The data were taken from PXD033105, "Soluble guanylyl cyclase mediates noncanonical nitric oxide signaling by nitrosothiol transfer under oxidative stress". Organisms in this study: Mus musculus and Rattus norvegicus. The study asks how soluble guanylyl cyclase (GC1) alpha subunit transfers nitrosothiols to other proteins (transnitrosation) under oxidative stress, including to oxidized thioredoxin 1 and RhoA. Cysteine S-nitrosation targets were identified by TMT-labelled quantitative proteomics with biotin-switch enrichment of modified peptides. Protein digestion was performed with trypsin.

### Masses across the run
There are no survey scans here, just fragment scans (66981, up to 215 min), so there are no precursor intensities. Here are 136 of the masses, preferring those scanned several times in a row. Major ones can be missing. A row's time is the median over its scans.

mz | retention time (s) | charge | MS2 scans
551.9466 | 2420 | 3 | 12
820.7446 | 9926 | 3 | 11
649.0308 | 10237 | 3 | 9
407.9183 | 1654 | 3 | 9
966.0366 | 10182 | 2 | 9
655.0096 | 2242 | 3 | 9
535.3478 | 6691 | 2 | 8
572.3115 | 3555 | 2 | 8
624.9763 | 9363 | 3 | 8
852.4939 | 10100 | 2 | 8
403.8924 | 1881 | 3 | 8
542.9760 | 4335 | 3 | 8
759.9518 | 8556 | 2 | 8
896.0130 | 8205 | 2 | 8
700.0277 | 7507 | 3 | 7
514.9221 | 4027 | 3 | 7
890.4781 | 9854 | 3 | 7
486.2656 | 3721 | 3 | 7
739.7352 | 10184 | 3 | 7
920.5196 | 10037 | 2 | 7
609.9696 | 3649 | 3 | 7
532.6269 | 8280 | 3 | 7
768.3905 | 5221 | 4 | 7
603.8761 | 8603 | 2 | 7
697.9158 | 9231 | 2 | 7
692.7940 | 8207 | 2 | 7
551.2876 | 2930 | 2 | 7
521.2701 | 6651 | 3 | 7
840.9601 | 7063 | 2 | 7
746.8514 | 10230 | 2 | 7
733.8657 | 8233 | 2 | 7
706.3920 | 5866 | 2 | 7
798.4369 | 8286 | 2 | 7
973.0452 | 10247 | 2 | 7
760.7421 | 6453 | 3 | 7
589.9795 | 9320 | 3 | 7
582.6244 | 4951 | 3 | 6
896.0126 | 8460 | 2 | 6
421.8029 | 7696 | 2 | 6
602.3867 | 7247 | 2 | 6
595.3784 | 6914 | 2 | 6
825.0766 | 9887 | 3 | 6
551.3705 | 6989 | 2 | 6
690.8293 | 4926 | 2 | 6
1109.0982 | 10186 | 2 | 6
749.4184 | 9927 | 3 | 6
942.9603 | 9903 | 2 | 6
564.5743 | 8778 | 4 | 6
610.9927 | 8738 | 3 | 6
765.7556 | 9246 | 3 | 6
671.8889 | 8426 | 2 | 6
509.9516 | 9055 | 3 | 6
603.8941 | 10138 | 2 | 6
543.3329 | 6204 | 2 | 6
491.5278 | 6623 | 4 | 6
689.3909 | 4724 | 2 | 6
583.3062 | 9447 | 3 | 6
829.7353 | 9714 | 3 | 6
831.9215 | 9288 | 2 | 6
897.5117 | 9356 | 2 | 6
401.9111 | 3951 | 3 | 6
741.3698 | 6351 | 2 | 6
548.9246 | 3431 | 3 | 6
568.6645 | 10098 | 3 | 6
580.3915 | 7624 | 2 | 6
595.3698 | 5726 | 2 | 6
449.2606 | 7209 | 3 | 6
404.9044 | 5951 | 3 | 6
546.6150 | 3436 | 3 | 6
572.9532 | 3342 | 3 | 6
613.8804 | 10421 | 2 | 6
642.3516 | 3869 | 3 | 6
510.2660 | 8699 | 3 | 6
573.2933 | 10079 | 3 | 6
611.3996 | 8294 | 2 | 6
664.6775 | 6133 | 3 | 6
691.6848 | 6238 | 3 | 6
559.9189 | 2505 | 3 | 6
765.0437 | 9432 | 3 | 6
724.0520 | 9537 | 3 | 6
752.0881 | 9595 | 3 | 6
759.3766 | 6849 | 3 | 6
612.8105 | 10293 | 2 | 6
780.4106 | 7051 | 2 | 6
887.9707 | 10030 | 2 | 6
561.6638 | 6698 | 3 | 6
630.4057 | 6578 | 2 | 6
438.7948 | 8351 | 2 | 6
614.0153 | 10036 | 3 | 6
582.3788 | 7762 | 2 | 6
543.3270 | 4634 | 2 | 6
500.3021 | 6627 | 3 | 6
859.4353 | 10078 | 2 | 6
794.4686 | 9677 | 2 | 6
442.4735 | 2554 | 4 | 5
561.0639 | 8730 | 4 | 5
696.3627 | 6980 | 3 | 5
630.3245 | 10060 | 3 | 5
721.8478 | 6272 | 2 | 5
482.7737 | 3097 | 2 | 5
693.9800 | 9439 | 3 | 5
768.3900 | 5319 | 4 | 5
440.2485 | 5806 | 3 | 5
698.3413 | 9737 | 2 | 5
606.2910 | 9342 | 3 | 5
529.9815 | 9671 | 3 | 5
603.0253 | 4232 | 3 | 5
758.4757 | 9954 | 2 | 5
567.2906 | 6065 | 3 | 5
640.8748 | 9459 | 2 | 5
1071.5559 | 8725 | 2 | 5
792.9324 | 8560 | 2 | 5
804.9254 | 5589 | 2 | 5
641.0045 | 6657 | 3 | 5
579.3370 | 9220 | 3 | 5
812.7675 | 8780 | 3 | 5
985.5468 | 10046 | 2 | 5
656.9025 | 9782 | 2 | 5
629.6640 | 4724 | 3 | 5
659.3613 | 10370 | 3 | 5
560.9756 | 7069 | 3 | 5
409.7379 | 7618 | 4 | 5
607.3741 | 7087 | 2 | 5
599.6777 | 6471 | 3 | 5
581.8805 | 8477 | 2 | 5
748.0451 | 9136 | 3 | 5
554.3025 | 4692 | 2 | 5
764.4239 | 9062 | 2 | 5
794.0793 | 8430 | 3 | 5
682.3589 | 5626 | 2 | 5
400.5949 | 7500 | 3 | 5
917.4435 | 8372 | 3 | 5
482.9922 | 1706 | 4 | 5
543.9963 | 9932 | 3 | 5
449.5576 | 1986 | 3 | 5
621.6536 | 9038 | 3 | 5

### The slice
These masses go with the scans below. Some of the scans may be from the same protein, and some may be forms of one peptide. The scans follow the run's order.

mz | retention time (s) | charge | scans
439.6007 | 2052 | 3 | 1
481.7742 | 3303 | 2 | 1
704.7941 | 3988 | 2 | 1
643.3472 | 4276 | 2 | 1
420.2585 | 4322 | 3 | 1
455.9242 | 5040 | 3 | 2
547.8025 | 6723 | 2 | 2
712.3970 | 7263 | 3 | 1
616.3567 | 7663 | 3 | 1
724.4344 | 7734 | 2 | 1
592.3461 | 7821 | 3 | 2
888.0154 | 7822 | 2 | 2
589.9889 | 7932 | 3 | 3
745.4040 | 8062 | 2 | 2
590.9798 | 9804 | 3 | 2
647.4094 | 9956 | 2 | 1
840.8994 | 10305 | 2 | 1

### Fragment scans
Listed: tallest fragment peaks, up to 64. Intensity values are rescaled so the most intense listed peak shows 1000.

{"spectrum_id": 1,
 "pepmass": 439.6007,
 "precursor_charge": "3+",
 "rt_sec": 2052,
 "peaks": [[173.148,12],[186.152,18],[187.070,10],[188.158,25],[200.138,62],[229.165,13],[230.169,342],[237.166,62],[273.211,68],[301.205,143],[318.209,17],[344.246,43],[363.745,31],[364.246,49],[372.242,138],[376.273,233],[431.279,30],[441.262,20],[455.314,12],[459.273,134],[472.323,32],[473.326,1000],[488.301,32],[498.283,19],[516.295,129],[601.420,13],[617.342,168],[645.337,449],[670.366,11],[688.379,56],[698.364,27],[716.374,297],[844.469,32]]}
Ion assignments: 376.273 y1 +K(tmt); 473.326 y2 +P; 237.166 y2 2+; 301.205 b1 +(tmt)-A; 516.295 b4 +GSA; 617.342 b5 +T; 844.469 b8 +GAV; 455.314 y2-H2O; 498.283 b4-H2O; 273.211 a1; 488.301 a4; 230.169 intact tag
Sequence: (tmt)-AGSATGAVPK(tmt) 90%; or (tmt)-AGSATAGVPK(tmt) 5%
The order of two neighbouring residues is in doubt.

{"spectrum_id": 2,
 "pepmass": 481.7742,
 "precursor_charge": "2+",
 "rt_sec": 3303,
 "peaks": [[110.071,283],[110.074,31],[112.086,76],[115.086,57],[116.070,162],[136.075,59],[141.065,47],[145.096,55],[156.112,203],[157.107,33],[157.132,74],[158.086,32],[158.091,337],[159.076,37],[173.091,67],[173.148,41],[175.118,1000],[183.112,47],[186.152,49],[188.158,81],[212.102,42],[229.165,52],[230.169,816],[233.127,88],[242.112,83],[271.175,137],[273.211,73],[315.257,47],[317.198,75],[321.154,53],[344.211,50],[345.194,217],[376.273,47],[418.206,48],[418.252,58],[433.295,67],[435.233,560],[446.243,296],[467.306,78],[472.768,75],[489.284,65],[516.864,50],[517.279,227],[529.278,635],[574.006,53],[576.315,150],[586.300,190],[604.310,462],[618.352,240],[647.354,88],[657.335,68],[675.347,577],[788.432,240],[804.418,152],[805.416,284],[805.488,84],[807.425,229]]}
Ion assignments: 175.118 y1 +R; 618.352 y6; 345.194 b1 +(tmt)-D; 446.243 b2 +T; 517.279 b3 +A; 604.310 b4 +S; 675.347 b5 +A; 788.432 b6 +L; 157.107 y1-H2O; 158.091 y1-NH3; 271.175 y2-NH3; 586.300 b4-H2O; 657.335 b5-H2O; 317.198 a1; 489.284 a3; 576.315 a4; 647.354 a5; 472.768 precursor-H2O 2+; 141.065 AS-H2O internal; 145.096 TA-CO internal; 159.076 AS internal; 173.091 TA internal; 112.086 immonium R-NH3; 230.169 intact tag
Sequence: (tmt)-DTASALR 95%

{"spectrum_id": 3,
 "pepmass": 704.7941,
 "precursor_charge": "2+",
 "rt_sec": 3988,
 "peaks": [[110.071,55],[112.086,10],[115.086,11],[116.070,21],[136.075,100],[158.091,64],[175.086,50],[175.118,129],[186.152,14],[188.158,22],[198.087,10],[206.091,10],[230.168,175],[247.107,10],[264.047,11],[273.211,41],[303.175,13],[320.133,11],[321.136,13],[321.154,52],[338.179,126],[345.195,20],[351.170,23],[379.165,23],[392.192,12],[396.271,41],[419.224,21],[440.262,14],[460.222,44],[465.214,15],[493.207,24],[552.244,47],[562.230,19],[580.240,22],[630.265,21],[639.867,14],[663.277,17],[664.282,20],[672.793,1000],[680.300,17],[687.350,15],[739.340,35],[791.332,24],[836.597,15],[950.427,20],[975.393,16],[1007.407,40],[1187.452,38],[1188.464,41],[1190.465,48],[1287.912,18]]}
Ion assignments: 175.118 y1 +R; 338.179 y2 +Y; 379.165 b1 +(tmt)-C(mmts); 493.207 b2 +N; 580.240 b3 +S; 158.091 y1-NH3; 321.154 y2-NH3; 562.230 b3-H2O; 663.277 b4-CH4SO; 791.332 b5-CH4SO; 1007.407 b7-CH4SO; 351.170 a1; 465.214 a2; 552.244 a3; 672.793 precursor-CH4SO 2+; 112.086 immonium R-NH3; 136.075 immonium Y; 230.168 intact tag
Sequence: (tmt)-C(mmts)NSM(ox)QSEYR 99%

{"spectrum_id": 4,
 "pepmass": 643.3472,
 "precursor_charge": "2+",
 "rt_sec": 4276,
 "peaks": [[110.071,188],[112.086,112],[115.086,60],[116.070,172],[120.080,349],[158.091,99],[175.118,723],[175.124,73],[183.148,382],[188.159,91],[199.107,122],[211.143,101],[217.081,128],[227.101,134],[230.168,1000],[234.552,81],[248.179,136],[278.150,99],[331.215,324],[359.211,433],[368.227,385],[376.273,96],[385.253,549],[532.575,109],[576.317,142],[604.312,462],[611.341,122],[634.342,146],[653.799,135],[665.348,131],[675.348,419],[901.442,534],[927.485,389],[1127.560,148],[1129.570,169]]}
Ion assignments: 175.118 y1 +R; 385.253 y3 +PI; 611.341 y5 +PE; 927.485 y9; 359.211 b1 +(tmt)-E; 604.312 b4 +TGS; 675.348 b5 +A; 901.442 b7 +PE; 158.091 y1-NH3; 368.227 y3-NH3; 331.215 a1; 576.317 a4; 634.342 precursor-H2O 2+; 183.148 PI-CO internal; 199.107 PE-CO internal; 211.143 PI internal; 227.101 PE internal; 112.086 immonium R-NH3; 230.168 intact tag
Sequence: (tmt)-ETGSAPEPIR 99%

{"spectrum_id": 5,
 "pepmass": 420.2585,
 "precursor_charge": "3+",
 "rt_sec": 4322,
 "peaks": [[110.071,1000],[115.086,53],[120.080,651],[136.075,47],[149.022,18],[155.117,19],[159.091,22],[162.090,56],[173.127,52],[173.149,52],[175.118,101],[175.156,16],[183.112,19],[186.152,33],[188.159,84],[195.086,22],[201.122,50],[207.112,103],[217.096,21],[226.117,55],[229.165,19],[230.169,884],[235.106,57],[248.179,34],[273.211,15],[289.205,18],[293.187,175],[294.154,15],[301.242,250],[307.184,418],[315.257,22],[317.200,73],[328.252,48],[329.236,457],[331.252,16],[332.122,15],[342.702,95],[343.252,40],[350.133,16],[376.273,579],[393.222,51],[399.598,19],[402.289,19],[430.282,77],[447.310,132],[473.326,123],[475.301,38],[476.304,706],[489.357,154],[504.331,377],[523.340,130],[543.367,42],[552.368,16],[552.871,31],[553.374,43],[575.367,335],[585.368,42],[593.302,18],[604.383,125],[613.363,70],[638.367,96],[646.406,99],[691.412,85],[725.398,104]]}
Ion assignments: 376.273 y1 +K(tmt); 447.310 y2 +A; 504.331 y3 +G; 575.367 y4 +A; 646.406 y5 +A; 329.236 b1 +(tmt)-V; 476.304 b2 +F; 613.363 b3 +H; 307.184 b3 2+; 342.702 b4 2+ +A; 430.282 y2-NH3; 301.242 a1; 585.368 a3; 110.071 immonium H; 120.080 immonium F; 230.169 intact tag
Sequence: (tmt)-VFHAAGAK(tmt) 99%

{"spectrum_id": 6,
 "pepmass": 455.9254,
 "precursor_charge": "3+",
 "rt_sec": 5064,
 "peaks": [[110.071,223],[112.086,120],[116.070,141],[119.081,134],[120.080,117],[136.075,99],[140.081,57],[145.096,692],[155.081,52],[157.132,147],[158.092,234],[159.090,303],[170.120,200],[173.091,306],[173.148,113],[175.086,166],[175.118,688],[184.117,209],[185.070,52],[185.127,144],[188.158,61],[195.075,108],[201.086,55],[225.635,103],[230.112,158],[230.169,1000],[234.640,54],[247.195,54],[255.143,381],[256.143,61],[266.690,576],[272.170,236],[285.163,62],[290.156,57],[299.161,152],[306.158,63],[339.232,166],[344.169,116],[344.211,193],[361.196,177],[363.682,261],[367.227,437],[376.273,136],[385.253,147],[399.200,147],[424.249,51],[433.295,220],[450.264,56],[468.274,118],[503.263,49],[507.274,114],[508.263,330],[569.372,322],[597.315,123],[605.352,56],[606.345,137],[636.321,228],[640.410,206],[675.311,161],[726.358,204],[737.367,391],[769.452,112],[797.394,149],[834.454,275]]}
Ion assignments: 175.118 y1 +R; 272.170 y2 +P; 385.253 y3 +L; 569.372 y5 +LA; 640.410 y6 +A; 769.452 y7 +E; 367.227 b1 +(tmt)-H; 184.117 b1 2+; 468.274 b2 +T; 234.640 b2 2+; 597.315 b3 +E; 299.161 b3 2+; 726.358 b4 +E; 363.682 b4 2+; 797.394 b5 +A; 399.200 b5 2+; 158.092 y1-NH3; 255.143 y2-NH3; 450.264 b2-H2O; 225.635 b2-H2O 2+; 290.156 b3-H2O 2+; 339.232 a1; 110.071 immonium H; 112.086 immonium R-NH3; 230.169 intact tag
Sequence: (tmt)-HTEEALALPR 99%

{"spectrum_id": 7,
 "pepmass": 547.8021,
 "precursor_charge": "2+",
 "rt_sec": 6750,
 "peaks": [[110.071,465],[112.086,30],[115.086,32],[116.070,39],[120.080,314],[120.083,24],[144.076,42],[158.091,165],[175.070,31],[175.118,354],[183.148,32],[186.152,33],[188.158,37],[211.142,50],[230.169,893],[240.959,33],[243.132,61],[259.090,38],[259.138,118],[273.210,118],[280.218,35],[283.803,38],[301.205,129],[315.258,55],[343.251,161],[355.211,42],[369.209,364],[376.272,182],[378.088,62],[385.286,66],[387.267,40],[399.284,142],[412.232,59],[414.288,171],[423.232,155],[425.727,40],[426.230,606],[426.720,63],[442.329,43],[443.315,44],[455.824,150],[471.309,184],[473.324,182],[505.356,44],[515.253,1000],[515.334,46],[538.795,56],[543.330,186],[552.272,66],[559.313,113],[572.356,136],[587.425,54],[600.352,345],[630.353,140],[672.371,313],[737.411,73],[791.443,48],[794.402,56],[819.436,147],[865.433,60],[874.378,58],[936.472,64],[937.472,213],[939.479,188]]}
Ion assignments: 175.118 y1 +R; 423.232 y3 +FT; 552.272 y4 +E; 794.402 y6 +LE; 301.205 b1 +(tmt)-A; 414.288 b2 +L; 543.330 b3 +E; 672.371 b4 +E; 819.436 b5 +F; 158.091 y1-NH3; 259.138 y2-NH3; 273.210 a1; 515.334 a3; 791.443 a5; 538.795 precursor-H2O 2+; 112.086 immonium R-NH3; 120.080 immonium F; 230.169 intact tag
Sequence: (tmt)-ALEEFTR 99%

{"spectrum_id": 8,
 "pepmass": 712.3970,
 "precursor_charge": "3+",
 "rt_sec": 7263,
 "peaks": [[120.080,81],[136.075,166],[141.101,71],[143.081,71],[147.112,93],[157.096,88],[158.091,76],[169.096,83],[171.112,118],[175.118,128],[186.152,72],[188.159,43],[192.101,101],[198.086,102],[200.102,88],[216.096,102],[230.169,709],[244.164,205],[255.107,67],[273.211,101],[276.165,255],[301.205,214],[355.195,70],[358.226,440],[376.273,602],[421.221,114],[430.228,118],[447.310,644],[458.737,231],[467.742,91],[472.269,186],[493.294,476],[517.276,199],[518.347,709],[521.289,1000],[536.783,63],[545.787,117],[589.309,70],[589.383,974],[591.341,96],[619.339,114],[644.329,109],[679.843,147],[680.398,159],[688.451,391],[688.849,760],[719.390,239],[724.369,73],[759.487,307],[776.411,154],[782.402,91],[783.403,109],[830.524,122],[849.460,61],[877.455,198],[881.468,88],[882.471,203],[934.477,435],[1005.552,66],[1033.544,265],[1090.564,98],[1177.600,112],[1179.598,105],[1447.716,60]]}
Ion assignments: 376.273 y1 +K(tmt); 447.310 y2 +A; 518.347 y3 +A; 589.383 y4 +A; 688.451 y5 +V; 759.487 y6 +A; 830.524 y7 +A; 301.205 b1 +(tmt)-A; 358.226 b2 +G; 521.289 b3 +Y; 719.390 b5 +PT; 776.411 b6 +G; 877.455 b7 +T; 934.477 b8 +G; 1033.544 b9 +V; 1090.564 b10 +G; 1177.600 b11 +S; 1447.716 b14 +QAA; 273.211 a1; 493.294 a3; 849.460 a7; 1005.552 a9; 143.081 AA internal; 157.096 GV internal; 171.112 AV internal; 198.086 SQ-H2O internal; 200.102 QA internal; 216.096 SQ internal; 136.075 immonium Y; 230.169 intact tag
Sequence: (tmt)-AGYPTGTGVGSQAAVAAAK(tmt) 99%

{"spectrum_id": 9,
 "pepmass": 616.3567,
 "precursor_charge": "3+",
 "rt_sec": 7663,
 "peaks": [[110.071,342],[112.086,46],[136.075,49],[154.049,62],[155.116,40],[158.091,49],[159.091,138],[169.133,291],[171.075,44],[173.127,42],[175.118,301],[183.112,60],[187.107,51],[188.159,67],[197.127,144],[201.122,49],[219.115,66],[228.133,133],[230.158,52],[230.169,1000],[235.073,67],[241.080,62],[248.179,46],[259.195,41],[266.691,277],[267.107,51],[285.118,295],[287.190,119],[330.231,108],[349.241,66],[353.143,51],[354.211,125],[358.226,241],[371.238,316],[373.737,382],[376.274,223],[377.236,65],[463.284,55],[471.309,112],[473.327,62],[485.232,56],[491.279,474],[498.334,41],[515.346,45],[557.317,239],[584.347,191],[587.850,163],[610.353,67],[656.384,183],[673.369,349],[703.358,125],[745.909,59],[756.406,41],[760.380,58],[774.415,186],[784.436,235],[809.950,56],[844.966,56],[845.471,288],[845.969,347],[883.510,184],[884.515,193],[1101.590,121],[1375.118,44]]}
Ion assignments: 376.274 y1 +K(tmt); 266.691 y2 2+ +R; 373.737 y4 2+ +VD; 587.850 y8 2+; 287.190 b1 +(tmt)-G; 358.226 b2 +A; 471.309 b3 +I; 673.369 b5 +SD; 774.415 b6 +T; 1101.590 b9 +IVD; 515.346 y2-NH3; 756.406 b6-H2O; 259.195 a1; 330.231 a2; 610.353 precursor-H2O 3+; 112.086 immonium R-NH3; 230.169 intact tag
Sequence: (tmt)-GAISDTIVDVDRK(tmt) 99%

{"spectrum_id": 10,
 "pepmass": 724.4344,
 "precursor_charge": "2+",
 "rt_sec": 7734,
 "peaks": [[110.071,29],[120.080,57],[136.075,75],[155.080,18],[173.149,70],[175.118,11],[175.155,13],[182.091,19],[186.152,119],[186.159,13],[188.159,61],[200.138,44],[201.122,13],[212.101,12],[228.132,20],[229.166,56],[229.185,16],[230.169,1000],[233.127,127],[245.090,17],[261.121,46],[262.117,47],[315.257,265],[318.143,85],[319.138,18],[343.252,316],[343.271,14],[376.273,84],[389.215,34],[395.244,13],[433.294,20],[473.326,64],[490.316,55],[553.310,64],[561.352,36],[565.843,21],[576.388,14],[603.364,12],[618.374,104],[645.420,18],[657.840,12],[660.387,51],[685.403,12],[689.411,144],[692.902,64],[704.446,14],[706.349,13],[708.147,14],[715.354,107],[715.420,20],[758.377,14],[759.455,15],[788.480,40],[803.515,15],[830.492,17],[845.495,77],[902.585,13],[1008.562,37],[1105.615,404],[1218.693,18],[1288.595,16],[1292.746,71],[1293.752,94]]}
Ion assignments: 376.273 y1 +K(tmt); 433.294 y2 +G; 490.316 y3 +G; 561.352 y4 +A; 618.374 y5 +G; 689.411 y6 +A; 788.480 y7 +V; 845.495 y8 +G; 1008.562 y9 +Y; 1105.615 y10 +P; 553.310 y10 2+; 343.252 b1 +(tmt)-L; 603.364 b3 +PY; 660.387 b4 +G; 759.455 b5 +V; 830.492 b6 +A; 315.257 a1; 715.420 precursor-H2O 2+; 228.132 GVA internal; 233.127 PY-CO internal; 261.121 PY internal; 318.143 PYG internal; 136.075 immonium Y; 230.169 intact tag
Sequence: (tmt)-LPYGVAGAGGK(tmt) 99%

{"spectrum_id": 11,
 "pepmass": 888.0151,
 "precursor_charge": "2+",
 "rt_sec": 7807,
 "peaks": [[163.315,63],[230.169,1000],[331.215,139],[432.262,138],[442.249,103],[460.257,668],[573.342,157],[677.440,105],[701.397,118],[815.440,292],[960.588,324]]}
Ion assignments: 677.440 y4; 960.588 y7 +PSV; 331.215 b1 +(tmt)-T; 460.257 b2 +E; 573.342 b3 +I; 701.397 b4 +Q; 815.440 b5 +N; 442.249 b2-H2O; 432.262 a2; 230.169 intact tag
Sequence: (tmt)-TEIQNPSVTSK(tmt)I 99%

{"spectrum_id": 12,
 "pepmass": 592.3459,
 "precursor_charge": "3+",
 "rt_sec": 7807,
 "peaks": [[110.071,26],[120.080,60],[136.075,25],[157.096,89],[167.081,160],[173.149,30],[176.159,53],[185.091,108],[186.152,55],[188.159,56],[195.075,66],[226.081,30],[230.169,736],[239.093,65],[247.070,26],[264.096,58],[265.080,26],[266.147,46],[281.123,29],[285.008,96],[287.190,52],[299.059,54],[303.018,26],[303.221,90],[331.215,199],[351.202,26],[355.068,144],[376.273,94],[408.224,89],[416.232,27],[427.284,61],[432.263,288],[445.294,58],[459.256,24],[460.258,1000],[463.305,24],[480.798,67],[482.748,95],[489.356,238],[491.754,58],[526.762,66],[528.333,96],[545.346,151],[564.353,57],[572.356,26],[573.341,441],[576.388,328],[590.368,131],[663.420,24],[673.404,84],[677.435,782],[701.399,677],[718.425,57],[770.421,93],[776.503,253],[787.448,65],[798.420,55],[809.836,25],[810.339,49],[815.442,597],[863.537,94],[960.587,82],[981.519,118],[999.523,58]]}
The same neutral mass as scan 11, at another charge and at about the same time. The peaks in common include scan 11's b1, b2, b3, b4, b5, y4 and y7.
Ion assignments: 489.356 y2 +K(tmt)I; 576.388 y3 +S; 677.435 y4 +T; 776.503 y5 +V; 863.537 y6 +S; 960.587 y7 +P; 480.798 y7 2+; 331.215 b1 +(tmt)-T; 460.258 b2 +E; 573.341 b3 +I; 701.399 b4 +Q; 815.442 b5 +N; 999.523 b7 +PS; 798.420 b5-NH3; 981.519 b7-H2O; 303.221 a1; 432.263 a2; 545.346 a3; 673.404 a4; 787.448 a5; 157.096 PS-CO internal; 167.081 PS-H2O internal; 185.091 PS internal; 427.284 SK(tmt)-H2O internal; 445.294 SK(tmt) internal; 230.169 intact tag
Sequence: (tmt)-TEIQNPSVTSK(tmt)I 99%

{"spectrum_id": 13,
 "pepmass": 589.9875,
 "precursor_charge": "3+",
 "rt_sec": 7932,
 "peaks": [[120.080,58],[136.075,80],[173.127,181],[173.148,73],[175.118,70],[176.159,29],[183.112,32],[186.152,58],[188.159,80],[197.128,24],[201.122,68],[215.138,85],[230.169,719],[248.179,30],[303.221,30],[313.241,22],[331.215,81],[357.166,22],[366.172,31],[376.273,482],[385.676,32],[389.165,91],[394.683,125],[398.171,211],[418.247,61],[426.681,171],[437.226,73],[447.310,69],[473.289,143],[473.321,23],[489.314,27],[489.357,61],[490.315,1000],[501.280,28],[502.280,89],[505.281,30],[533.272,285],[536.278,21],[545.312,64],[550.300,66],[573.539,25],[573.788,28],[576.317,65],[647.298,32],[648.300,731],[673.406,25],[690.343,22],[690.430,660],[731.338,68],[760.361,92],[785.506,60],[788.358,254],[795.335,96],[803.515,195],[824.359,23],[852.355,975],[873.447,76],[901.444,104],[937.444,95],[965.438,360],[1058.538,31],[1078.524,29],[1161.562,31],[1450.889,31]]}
Ion assignments: 376.273 y1 +K(tmt); 490.315 y2 +N; 690.430 y4 +TV; 803.515 y5 +L; 331.215 b1 +(tmt)-T; 418.247 b2 +S; 533.272 b3 +D; 648.300 b4 +D; 795.335 b5 +M(ox); 852.355 b6 +G; 965.438 b7 +L; 1078.524 b8 +L; 473.289 y2-NH3; 673.406 y4-NH3; 785.506 y5-H2O; 731.338 b5-CH4SO; 788.358 b6-CH4SO; 901.444 b7-CH4SO; 1161.562 b9-H2O; 303.221 a1; 505.281 a3; 824.359 a6; 937.444 a7; 173.127 TV-CO internal; 183.112 TV-H2O internal; 197.128 LT-H2O internal; 201.122 TV internal; 215.138 LT internal; 230.169 intact tag
Sequence: (tmt)-TSDDM(ox)GLLTVNK(tmt) 99%

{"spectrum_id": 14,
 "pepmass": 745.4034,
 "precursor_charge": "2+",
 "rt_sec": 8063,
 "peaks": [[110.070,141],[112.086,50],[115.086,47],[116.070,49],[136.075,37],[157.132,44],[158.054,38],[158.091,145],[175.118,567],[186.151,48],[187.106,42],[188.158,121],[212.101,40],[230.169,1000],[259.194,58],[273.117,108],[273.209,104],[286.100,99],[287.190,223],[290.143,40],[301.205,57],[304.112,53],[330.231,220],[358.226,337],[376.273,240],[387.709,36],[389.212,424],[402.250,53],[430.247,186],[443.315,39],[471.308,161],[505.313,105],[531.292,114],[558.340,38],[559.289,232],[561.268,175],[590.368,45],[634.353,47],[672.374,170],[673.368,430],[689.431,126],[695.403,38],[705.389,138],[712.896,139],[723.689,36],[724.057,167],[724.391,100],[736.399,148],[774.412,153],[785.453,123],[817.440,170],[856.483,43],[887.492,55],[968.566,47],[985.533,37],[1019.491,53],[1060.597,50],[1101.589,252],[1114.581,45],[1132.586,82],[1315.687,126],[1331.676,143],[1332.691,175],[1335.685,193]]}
Compared with scan 9, the neutral mass is about 357.26 Da lighter. Shared peaks include that scan's b1, b2, b3, b5, b6 and b9.
Ion assignments: 175.118 y1 +R; 290.143 y2 +D; 389.212 y3 +V; 817.440 y7; 1019.491 y9 +SD; 1132.586 y10 +I; 287.190 b1 +(tmt)-G; 358.226 b2 +A; 471.308 b3 +I; 558.340 b4 +S; 673.368 b5 +D; 774.412 b6 +T; 887.492 b7 +I; 1101.589 b9 +VD; 1315.687 b11 +VD; 158.091 y1-NH3; 273.117 y2-NH3; 968.566 b8-H2O; 259.194 a1; 330.231 a2; 443.315 a3; 736.399 precursor-H2O 2+; 286.100 SDT-H2O internal; 304.112 SDT internal; 112.086 immonium R-NH3; 230.169 intact tag
Sequence: (tmt)-GAISDTIVDVDR 99%
Looks chimeric with: (tmt)-AEELLAEEK(tmt)/2 at m/z 745.42, with 376.273 y1; 430.247 b2; 505.313 y2; 559.289 b3; 634.353 y3; 672.374 b4; 705.389 y4; 785.453 b5; 985.533 b7; 1060.597 y7; 1114.581 b8

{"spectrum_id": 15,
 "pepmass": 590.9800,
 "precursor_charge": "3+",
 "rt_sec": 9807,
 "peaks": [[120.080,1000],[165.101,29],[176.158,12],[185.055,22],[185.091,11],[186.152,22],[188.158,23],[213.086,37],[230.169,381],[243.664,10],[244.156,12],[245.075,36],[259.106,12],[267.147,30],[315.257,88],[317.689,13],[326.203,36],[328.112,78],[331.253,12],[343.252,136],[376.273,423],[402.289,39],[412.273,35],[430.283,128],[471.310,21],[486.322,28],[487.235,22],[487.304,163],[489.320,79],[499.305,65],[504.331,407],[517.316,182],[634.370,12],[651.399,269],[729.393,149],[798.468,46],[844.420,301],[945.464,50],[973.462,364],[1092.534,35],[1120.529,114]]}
Ion assignments: 376.273 y1 +K(tmt); 504.331 y2 +Q; 651.399 y3 +F; 326.203 y3 2+; 798.468 y4 +F; 343.252 b1 +(tmt)-L; 430.283 b2 +S; 517.316 b3 +S; 729.393 b5 +PD; 844.420 b6 +D; 973.462 b7 +E; 1120.529 b8 +F; 486.322 y2-H2O; 487.304 y2-NH3; 244.156 y2-NH3 2+; 634.370 y3-NH3; 317.689 y3-NH3 2+; 412.273 b2-H2O; 499.305 b3-H2O; 315.257 a1; 402.289 a2; 489.320 a3; 945.464 a7; 1092.534 a8; 185.091 SP internal; 213.086 PD internal; 245.075 DE internal; 328.112 PDD internal; 120.080 immonium F; 230.169 intact tag
Sequence: (tmt)-LSSPDDEFFQK(tmt) 99%

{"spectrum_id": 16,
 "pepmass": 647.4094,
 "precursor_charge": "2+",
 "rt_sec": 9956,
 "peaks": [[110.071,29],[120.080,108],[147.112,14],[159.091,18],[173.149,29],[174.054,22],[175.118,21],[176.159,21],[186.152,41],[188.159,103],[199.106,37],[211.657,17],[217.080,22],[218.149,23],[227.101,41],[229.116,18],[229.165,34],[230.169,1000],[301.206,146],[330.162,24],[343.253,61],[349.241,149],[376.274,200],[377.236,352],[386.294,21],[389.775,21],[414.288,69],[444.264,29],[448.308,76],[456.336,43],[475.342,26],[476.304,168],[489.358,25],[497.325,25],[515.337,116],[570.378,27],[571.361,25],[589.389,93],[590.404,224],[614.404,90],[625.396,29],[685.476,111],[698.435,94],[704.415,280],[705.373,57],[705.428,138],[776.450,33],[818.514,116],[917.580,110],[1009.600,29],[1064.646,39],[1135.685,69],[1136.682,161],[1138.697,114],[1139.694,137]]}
Ion assignments: 376.274 y1 +K(tmt); 489.358 y2 +L; 590.404 y3 +T; 705.428 y4 +D; 818.514 y5 +L; 917.580 y6 +V; 377.236 b1 +(tmt)-F; 476.304 b2 +V; 589.389 b3 +L; 704.415 b4 +D; 349.241 a1; 448.308 a2; 330.162 LDT internal; 120.080 immonium F; 230.169 intact tag
Sequence: (tmt)-FVLDTLK(tmt) 99%

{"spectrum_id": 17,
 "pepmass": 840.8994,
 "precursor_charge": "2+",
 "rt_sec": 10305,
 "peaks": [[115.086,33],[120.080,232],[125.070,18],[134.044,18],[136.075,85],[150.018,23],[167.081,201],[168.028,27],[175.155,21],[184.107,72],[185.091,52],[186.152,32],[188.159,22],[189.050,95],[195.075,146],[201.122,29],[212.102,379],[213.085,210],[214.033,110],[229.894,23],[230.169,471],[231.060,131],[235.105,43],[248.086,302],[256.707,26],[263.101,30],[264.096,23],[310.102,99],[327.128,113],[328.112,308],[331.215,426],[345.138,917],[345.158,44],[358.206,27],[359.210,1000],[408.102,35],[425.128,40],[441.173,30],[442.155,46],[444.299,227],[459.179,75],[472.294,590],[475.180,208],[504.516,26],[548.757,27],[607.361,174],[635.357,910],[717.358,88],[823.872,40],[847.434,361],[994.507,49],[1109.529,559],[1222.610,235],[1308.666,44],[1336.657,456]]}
Ion assignments: 134.044 y1 +D; 248.086 y2 +N; 345.138 y3 +P; 459.179 y4 +N; 359.210 b1 +(tmt)-E; 472.294 b2 +L; 635.357 b3 +Y; 847.434 b5 +PD; 994.507 b6 +F; 1109.529 b7 +D; 1222.610 b8 +L; 1336.657 b9 +N; 231.060 y2-NH3; 327.128 y3-H2O; 328.112 y3-NH3; 441.173 y4-H2O; 442.155 y4-NH3; 331.215 a1; 444.299 a2; 607.361 a3; 1308.666 a9; 184.107 NP-CO internal; 185.091 PD-CO internal; 212.102 NP internal; 213.085 PD internal; 235.105 DF-CO internal; 263.101 DF internal; 475.180 PDFD internal; 120.080 immonium F; 136.075 immonium Y; 230.169 intact tag
Sequence: (tmt)-ELYPDFDLNPND 99%

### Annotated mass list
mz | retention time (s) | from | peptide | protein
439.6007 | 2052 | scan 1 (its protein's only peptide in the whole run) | (tmt)-AGSATGAVPK(tmt) | Armcx2 (rests on one peptide)
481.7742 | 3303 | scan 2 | (tmt)-DTASALR | Ephx2
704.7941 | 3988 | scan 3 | (tmt)-C(mmts)NSM(ox)QSEYR | Stx4
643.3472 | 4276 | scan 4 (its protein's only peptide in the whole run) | (tmt)-ETGSAPEPIR | Itpkb (rests on one peptide)
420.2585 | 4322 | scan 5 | (tmt)-VFHAAGAK(tmt) | Dhrs7b
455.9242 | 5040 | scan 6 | (tmt)-HTEEALALPR | Ephx2
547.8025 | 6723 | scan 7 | (tmt)-ALEEFTR | Dhrs7b
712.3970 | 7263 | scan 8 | (tmt)-AGYPTGTGVGSQAAVAAAK(tmt) | Eln
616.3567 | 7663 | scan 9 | (tmt)-GAISDTIVDVDRK(tmt) | Dhrs7b
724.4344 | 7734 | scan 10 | (tmt)-LPYGVAGAGGK(tmt) | Eln
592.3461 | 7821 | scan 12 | (tmt)-TEIQNPSVTSK(tmt)I | Ephx2
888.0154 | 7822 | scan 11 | (tmt)-TEIQNPSVTSK(tmt)I | Ephx2
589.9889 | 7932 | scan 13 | (tmt)-TSDDM(ox)GLLTVNK(tmt) | Ephx2
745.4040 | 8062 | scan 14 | (tmt)-GAISDTIVDVDR | Dhrs7b
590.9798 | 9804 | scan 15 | (tmt)-LSSPDDEFFQK(tmt) | Stx4
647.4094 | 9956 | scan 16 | (tmt)-FVLDTLK(tmt) | Ephx2
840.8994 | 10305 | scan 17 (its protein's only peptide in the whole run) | (tmt)-ELYPDFDLNPND | Swi5 (rests on one peptide)

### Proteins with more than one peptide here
- Scans 2, 6, 11, 12, 13 and 16: 5 peptides of Bifunctional epoxide hydrolase 2 (Ephx2, P80299, Rattus norvegicus). These scans cover residues 25-34, 168-174, 205-211, 409-420 and 543-554 of its 554 residues.
- Scans 3 and 15: 2 peptides of Syntaxin-4 (Stx4, Q08850, Rattus norvegicus). These scans cover residues 34-44 and 141-149 of its 298 residues.
- Scans 5, 7, 9 and 14: 4 peptides of Dehydrogenase/reductase SDR family member 7B (Dhrs7b, Q5RJY4, Rattus norvegicus). These scans cover residues 71-78, 88-94 and 149-161 of its 325 residues.
- Scans 8 and 10: 2 peptides of Elastin (Eln, Q99372, Rattus norvegicus). These scans cover residues 280-309 of its 870 residues.